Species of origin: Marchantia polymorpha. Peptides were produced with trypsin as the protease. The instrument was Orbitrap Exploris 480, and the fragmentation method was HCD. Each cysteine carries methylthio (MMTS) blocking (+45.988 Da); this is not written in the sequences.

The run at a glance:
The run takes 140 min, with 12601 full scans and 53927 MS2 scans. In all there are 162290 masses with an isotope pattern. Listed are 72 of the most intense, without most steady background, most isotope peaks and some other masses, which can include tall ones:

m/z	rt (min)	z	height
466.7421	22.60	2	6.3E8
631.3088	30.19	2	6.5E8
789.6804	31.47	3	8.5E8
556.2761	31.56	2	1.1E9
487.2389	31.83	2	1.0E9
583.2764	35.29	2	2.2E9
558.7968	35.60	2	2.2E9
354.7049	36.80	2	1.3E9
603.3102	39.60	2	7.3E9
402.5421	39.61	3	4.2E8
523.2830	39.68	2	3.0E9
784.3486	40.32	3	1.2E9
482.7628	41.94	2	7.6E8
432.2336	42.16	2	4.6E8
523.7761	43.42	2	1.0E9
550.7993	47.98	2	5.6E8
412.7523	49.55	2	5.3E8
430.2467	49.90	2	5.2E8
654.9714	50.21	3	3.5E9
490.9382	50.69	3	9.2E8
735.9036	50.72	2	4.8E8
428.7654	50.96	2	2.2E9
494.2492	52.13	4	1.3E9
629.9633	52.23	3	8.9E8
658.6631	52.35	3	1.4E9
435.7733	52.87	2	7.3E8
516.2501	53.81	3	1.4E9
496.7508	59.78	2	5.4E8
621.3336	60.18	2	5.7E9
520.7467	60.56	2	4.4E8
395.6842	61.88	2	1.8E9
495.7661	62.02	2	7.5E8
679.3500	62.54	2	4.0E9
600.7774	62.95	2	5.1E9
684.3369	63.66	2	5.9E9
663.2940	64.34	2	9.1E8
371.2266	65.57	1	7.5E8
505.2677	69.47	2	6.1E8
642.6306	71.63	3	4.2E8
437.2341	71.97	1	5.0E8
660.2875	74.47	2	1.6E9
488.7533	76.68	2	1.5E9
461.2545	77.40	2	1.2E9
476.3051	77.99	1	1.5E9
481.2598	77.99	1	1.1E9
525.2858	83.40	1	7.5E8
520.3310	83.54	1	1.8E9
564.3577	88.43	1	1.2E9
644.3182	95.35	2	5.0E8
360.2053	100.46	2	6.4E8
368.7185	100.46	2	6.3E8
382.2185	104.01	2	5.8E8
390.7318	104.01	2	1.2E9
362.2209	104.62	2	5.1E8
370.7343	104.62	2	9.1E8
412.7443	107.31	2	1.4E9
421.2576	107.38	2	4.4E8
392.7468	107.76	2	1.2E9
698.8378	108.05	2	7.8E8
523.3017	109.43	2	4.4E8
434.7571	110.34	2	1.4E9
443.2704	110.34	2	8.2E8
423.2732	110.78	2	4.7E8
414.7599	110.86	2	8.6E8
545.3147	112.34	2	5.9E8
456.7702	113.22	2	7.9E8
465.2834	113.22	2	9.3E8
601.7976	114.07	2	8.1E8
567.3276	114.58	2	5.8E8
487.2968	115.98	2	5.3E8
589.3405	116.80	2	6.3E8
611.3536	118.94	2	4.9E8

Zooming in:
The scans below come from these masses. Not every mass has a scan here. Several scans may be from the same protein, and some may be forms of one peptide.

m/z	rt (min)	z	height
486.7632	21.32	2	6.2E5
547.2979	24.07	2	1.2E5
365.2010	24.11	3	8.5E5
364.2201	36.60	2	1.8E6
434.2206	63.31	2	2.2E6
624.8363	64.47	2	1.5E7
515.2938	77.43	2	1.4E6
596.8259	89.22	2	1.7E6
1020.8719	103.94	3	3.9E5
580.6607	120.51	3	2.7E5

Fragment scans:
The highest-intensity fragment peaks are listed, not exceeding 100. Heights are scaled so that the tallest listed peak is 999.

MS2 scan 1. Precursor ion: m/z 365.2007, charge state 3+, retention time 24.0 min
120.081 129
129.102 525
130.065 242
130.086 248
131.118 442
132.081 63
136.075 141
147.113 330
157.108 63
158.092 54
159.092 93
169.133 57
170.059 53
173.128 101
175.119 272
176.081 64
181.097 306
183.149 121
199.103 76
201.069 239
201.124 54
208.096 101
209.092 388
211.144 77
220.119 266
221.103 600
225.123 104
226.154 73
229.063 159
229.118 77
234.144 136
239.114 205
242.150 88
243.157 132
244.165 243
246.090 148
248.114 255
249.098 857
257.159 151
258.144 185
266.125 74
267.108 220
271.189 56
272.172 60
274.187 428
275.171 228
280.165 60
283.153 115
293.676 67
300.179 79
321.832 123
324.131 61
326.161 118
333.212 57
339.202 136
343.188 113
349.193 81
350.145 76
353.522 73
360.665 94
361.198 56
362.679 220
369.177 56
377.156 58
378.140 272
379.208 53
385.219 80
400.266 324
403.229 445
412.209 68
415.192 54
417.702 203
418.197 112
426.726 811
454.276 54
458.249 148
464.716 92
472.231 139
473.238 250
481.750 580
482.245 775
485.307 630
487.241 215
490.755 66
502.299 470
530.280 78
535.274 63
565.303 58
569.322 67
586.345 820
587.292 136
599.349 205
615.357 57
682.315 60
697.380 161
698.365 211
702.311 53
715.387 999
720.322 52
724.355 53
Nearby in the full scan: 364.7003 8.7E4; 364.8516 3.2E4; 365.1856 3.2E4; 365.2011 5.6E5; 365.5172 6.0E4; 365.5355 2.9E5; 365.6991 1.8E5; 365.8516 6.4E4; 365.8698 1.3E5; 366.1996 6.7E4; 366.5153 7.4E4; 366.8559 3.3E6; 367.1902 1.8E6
Likeliest peptide: LQHEWRPK (confidence 99%)
Source protein: Uncharacterized protein (AXG93_461s1220, A0A176VF96)
Annotation: y5+ (715.387) | y4+ (586.345) | y6++ (426.726) | y7-NH3++ (482.245) | y7-H2O++ (481.750) | y1-H2O+ (129.102) | y1+ (147.113) | y3+ (400.266) | y1-NH3+ (130.086) | y2+ (244.165) | y5-NH3+ (698.365) | y5-H2O+ (697.380) | internal EWR (472.231) | b2-NH3+ (225.123) | W immonium (159.092) | b2+ (242.150) | y5-H2O++ (349.193) | y2-H2O+ (226.154) | y4-NH3+ (569.322) | y4++ (293.676) | y7++ (490.755) | b3-H2O+ (361.198) | b3+ (379.208)

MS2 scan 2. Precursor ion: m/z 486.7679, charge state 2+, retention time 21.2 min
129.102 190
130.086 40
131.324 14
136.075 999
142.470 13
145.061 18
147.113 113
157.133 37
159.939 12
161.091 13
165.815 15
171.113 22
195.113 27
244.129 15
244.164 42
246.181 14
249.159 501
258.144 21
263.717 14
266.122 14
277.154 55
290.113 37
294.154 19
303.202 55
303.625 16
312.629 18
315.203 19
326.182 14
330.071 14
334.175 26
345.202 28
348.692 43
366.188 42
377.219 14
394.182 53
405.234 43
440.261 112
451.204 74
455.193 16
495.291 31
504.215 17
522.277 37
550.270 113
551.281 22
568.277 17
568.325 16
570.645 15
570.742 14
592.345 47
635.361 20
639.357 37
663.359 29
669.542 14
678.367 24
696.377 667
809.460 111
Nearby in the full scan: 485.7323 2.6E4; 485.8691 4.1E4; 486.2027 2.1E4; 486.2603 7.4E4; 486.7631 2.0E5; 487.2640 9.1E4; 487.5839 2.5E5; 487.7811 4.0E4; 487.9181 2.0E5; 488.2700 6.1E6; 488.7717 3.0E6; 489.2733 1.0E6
Likeliest peptide: YLGAQHGVK (confidence 99%)
Source protein: Glucose-6-phosphate 1-dehydrogenase (Mp_7g18890, A0AAF6C188)
Annotation: Y immonium (136.075) | y7+ (696.377) | a2+ (249.159) | y1-H2O+ (129.102) | y1+ (147.113) | y4+ (440.261) | y8+ (809.460) | y3+ (303.202) | b2+ (277.154) | internal GAQH (394.182) | y7++ (348.692) | y8++ (405.234) | y1-NH3+ (130.086) | y6+ (639.357) | b3+ (334.175) | internal LG (171.113) | internal HGV (294.154) | y5+ (568.325) | internal QH (266.122) | y2+ (246.181)

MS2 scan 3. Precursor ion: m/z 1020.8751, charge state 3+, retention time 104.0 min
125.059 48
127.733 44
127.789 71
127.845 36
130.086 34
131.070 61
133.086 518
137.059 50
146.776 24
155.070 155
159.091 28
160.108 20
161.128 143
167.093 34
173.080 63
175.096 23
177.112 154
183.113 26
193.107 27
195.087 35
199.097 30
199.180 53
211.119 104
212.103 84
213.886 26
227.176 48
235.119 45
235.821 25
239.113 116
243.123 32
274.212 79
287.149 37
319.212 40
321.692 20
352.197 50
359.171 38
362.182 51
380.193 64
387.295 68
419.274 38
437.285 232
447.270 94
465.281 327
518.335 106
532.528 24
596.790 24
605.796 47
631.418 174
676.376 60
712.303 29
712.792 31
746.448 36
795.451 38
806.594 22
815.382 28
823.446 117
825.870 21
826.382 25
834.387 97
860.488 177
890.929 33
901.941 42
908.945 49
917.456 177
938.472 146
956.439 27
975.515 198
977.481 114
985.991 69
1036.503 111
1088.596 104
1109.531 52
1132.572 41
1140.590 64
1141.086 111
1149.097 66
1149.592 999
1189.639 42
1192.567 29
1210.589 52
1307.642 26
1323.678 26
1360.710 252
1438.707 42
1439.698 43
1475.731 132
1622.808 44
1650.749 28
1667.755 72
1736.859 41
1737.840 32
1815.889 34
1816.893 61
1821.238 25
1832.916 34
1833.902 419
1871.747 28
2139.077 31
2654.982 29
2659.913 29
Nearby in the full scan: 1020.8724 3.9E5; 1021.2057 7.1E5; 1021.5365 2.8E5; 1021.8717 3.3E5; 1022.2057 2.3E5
Likeliest peptide: no confident match

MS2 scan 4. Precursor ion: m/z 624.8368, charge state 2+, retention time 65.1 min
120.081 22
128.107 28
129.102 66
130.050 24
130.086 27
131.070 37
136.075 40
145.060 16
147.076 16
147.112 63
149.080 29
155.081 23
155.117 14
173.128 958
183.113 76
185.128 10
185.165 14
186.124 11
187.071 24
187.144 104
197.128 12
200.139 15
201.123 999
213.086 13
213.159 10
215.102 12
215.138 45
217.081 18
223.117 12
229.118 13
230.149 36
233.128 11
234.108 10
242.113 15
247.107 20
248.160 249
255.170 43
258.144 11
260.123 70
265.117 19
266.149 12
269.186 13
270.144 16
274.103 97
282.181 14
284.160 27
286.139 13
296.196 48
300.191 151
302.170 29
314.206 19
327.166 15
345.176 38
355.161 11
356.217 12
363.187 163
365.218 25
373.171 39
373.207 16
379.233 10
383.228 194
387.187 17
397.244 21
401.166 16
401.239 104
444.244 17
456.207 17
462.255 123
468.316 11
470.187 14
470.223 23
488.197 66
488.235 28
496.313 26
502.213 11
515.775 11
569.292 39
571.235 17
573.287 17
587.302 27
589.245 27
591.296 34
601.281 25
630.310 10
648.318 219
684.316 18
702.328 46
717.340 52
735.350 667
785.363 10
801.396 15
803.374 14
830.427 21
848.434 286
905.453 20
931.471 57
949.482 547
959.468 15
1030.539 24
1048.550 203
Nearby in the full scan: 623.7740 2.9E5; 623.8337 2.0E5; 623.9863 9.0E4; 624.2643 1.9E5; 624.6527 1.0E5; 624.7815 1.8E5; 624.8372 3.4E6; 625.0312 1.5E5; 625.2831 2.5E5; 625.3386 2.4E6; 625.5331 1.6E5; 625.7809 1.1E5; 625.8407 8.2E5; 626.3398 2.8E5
Likeliest peptide: SLVTISGEVDTK (confidence 99%)
Source protein: Uncharacterized protein (AXG93_461s1220, A0A176VF96)
Annotation: b2+ (201.123) | a2+ (173.128) | y7+ (735.350) | y9+ (949.482) | y8+ (848.434) | y2+ (248.160) | y6+ (648.318) | y10+ (1048.550) | b4-H2O+ (383.228) | y3+ (363.187) | b3+ (300.191) | y4+ (462.255) | b4+ (401.239) | internal TI-CO (187.144) | internal SGE (274.103) | b2-H2O+ (183.113) | y1-H2O+ (129.102) | y1+ (147.112) | y9-H2O+ (931.471) | y7-H2O+ (717.340) | internal LVT-H2O (296.196) | internal TI (215.138) | internal SGEV (373.171) | y3-H2O+ (345.176) | y2-H2O+ (230.149) | y5+ (591.296) | internal TIS (302.170) | y1-NH3+ (130.086) | internal TIS-H2O (284.160) | b5-H2O+ (496.313) | y10-H2O+ (1030.539) | internal GE (187.071) | y8-H2O+ (830.427) | internal LVT (314.206) | internal DT (217.081) | internal ISGE (387.187) | y4-H2O+ (444.244) | y5-H2O+ (573.287) | internal GEVD (401.166) | internal SG (145.060) | b3-H2O+ (282.181) | internal LV-CO (185.165) | internal GEV (286.139) | internal EV (229.118) | internal TI-H2O (197.128) | internal VD (215.102) | internal ISG (258.144) | y10-H2O++ (515.775) | internal LV (213.159) | y6-H2O+ (630.310)

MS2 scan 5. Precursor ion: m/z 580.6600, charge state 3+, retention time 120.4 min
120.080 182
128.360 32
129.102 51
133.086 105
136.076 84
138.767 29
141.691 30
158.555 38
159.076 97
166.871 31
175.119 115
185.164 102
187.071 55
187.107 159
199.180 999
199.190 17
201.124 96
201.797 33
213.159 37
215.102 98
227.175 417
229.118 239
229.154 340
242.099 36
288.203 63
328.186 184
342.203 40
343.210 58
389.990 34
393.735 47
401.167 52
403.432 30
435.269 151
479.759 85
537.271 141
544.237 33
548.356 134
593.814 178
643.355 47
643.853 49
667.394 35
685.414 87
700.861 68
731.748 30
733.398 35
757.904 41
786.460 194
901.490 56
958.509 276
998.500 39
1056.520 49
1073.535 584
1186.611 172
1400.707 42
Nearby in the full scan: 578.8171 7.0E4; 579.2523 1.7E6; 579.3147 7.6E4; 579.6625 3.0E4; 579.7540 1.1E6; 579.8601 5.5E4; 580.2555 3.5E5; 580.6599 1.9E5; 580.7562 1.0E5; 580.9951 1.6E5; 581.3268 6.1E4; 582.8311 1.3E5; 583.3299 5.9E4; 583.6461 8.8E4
Likeliest peptide: LILDVIDGDTHLFLR (confidence 99%)
Source protein: Glucose-6-phosphate 1-dehydrogenase (Mp_7g18890, A0AAF6C188)
Annotation: a2+ (199.180) | y9+ (1073.535) | b2+ (227.175) | y8+ (958.509) | internal LD (229.118) | y6+ (786.460) | internal LDV (328.186) | F immonium (120.080) | y10++ (593.814) | y10+ (1186.611) | internal DV-CO (187.107) | y3+ (435.269) | y9++ (537.271) | y4+ (548.356) | y1+ (175.119) | internal VI-CO (185.164) | internal DV (215.102) | internal LD-CO (201.124) | y5+ (685.414) | y8++ (479.759) | y12++ (700.861) | y2+ (288.203) | y5++ (343.210) | y7+ (901.490) | internal IDGD (401.167) | y6++ (393.735) | y12+ (1400.707) | internal ILD (342.203) | internal VI (213.159)

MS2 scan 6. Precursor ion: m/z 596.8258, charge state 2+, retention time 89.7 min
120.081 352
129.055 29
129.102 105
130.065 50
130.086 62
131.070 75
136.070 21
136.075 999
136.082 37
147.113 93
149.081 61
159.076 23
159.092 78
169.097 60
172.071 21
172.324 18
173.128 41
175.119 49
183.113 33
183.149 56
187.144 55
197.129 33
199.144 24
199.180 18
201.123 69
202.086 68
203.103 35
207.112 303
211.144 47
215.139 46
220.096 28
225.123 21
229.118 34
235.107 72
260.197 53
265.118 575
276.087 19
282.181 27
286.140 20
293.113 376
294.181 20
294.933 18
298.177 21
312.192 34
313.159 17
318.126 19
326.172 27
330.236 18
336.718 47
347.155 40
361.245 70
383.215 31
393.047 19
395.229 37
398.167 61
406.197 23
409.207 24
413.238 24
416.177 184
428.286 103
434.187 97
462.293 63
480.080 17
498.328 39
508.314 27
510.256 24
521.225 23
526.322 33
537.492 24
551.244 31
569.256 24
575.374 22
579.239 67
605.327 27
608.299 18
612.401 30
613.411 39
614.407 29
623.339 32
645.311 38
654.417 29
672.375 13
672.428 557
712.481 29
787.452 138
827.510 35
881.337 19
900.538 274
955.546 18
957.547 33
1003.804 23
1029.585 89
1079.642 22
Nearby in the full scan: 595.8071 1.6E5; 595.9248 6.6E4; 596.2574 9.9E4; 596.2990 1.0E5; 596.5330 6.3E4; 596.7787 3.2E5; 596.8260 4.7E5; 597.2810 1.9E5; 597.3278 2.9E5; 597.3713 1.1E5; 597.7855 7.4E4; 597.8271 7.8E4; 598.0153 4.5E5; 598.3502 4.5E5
Likeliest peptide: YELDPLTTLK (confidence 99%)
Source protein: Uncharacterized protein (AXG93_461s1220, A0A176VF96)
Annotation: Y immonium (136.075) | a2+ (265.118) | y6+ (672.428) | b2+ (293.113) | y8+ (900.538) | y7+ (787.452) | y1-H2O+ (129.102) | y1+ (147.113) | y9+ (1029.585) | y3+ (361.245) | internal LD-CO (201.123) | y4+ (462.293) | y1-NH3+ (130.086) | internal PL-CO (183.149) | internal LT-CO (187.144) | y2+ (260.197) | y6++ (336.718) | internal PL (211.144) | internal LT (215.139) | internal TT (203.103) | internal PLT (312.192) | internal LD (229.118) | internal PLTTL (526.322) | internal LT-H2O (197.129) | y6-H2O+ (654.417) | internal LDP (326.172) | internal PLTT (413.238) | b4+ (521.225) | b3+ (406.197) | y5+ (575.374) | internal PLT-H2O (294.181)

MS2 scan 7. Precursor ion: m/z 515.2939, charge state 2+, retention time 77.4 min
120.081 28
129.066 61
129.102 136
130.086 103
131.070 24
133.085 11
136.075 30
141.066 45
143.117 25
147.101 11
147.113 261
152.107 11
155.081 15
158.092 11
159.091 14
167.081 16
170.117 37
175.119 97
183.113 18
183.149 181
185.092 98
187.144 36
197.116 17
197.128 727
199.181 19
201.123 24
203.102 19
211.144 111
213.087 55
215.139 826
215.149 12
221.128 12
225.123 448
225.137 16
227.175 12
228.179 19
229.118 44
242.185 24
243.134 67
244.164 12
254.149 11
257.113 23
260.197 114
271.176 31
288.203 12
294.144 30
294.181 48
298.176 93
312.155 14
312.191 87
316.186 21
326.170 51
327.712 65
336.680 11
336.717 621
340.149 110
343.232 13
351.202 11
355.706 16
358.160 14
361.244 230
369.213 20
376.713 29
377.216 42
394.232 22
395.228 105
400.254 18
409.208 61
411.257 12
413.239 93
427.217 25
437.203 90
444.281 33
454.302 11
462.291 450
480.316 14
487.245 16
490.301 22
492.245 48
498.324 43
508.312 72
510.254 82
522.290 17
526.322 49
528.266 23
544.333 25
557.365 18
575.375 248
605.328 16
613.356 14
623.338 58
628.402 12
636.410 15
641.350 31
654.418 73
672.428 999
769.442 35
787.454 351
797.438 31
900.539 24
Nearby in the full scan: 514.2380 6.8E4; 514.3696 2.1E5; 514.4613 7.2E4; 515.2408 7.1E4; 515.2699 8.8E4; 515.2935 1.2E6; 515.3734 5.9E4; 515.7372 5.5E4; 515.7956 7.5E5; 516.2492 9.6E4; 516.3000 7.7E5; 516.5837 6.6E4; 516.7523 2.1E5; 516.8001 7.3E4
Against scan 6, the neutral mass is about 163.06 Da lighter. Shared peaks include scan 6's y2+, y3+, y4+, y5+, y6+, y6++, y7+ and y8+. Moved by the same mass: that scan's b3+ to 243.134 (b2+ here), b4+ to 358.160 (b3+ here).
Likeliest peptide: ELDPLTTLK (confidence 99%)
Source protein: Uncharacterized protein (AXG93_461s1220, A0A176VF96)
Annotation: y6+ (672.428) | a2+ (215.139) | y6++ (336.717) | y4+ (462.291) | b2-H2O+ (225.123) | y7+ (787.454) | y1+ (147.113) | y5+ (575.375) | y3+ (361.244) | internal PL-CO (183.149) | y1-H2O+ (129.102) | y2+ (260.197) | internal PL (211.144) | b3-H2O+ (340.149) | y1-NH3+ (130.086) | internal DP-CO (185.092) | internal PLTT (413.239) | internal LTT-H2O (298.176) | b4-H2O+ (437.203) | internal PLT (312.191) | y6-H2O+ (654.418) | b2+ (243.134) | y6-H2O++ (327.712) | internal DP (213.087) | internal LDP (326.170) | internal PLTTL (526.322) | internal PLT-H2O (294.181) | internal LD (229.118) | y7-H2O+ (769.442) | y4-H2O+ (444.281) | internal DPLT (427.217) | y2-H2O+ (242.185) | internal LD-CO (201.123) | y8+ (900.539) | y7++ (394.232) | internal LTT (316.186) | internal TT (203.102) | y5-H2O+ (557.365) | b3+ (358.160) | y3-H2O+ (343.232)

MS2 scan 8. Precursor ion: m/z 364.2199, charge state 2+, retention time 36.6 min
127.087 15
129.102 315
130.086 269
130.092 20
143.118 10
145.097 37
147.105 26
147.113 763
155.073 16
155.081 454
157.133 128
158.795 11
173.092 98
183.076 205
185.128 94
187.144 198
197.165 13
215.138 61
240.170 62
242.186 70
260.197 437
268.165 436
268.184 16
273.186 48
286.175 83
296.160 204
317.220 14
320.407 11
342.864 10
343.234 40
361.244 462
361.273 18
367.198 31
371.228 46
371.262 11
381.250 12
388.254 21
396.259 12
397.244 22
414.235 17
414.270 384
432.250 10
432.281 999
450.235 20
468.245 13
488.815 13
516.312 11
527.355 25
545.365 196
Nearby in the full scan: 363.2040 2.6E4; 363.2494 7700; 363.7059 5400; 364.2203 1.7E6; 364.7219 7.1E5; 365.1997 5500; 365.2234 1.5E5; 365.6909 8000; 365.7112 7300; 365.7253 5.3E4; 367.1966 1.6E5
Likeliest peptide: [Gln->pyro-Glu]-QALATLK (confidence 70%)
Annotation: y4+ (432.281) | y1+ (147.113) | y3+ (361.244) | a2+ (155.081) | y2+ (260.197) | a3+ (268.165) | y4-H2O+ (414.270) | y1-H2O+ (129.102) | y1-NH3+ (130.086) | b2+ (183.076) | b3+ (296.160) | internal TL-CO (187.144) | y5+ (545.365) | internal AL-CO (157.133) | internal AT (173.092) | internal AL (185.128) | internal LAT (286.175) | y2-H2O+ (242.186) | internal TL (215.138) | y5++ (273.186) | y3-H2O+ (343.234) | internal AT-CO (145.097) | b4+ (367.198) | y5-H2O+ (527.355) | b5-H2O+ (450.235) | b5+ (468.245)

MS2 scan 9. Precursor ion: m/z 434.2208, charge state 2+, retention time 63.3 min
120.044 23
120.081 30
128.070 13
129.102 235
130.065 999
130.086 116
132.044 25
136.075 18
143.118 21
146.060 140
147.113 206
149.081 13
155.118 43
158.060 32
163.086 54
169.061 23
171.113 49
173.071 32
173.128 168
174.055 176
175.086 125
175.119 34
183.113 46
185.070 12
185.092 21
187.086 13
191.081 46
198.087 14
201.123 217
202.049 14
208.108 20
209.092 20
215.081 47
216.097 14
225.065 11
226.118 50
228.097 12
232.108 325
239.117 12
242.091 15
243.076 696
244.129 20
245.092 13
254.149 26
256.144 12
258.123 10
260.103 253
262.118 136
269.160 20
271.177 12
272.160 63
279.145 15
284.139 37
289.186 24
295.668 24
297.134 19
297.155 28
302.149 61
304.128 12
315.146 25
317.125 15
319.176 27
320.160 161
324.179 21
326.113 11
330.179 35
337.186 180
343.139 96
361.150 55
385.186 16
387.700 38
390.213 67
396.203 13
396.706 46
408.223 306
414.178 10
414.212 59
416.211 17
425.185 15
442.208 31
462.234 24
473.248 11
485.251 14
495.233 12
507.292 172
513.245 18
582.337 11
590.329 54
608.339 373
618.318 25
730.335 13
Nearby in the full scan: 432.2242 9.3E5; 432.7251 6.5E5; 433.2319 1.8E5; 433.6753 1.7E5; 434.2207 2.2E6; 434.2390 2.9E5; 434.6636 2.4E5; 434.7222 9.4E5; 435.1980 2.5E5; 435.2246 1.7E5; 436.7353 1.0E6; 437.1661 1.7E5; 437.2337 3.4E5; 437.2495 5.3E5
Likeliest peptide: unknown

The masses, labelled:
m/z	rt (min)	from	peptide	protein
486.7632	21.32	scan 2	YLGAQHGVK	Glucose-6-phosphate 1-dehydrogenase (A0AAF6C188)
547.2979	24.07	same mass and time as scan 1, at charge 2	LQHEWRPK	Uncharacterized protein (A0A176VF96)
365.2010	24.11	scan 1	LQHEWRPK	Uncharacterized protein (A0A176VF96)
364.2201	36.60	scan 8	[Gln->pyro-Glu]-QALATLK (uncertain)	-
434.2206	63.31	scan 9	unassigned	-
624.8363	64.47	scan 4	SLVTISGEVDTK	Uncharacterized protein (A0A176VF96)
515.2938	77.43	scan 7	ELDPLTTLK	Uncharacterized protein (A0A176VF96)
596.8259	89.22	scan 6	YELDPLTTLK	Uncharacterized protein (A0A176VF96)
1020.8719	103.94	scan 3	unassigned	-
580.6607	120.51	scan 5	LILDVIDGDTHLFLR	Glucose-6-phosphate 1-dehydrogenase (A0AAF6C188)

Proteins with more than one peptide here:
- Scans 1, 4, 6 and 7: 4 peptides of Uncharacterized protein (AXG93_461s1220, A0A176VF96). These scans cover residues 229-238 and 251-270 of its 286 residues.
- Scans 2 and 5: 2 peptides of Glucose-6-phosphate 1-dehydrogenase (Mp_7g18890, A0AAF6C188). These scans cover residues 590-604 and 644-652 of its 656 residues.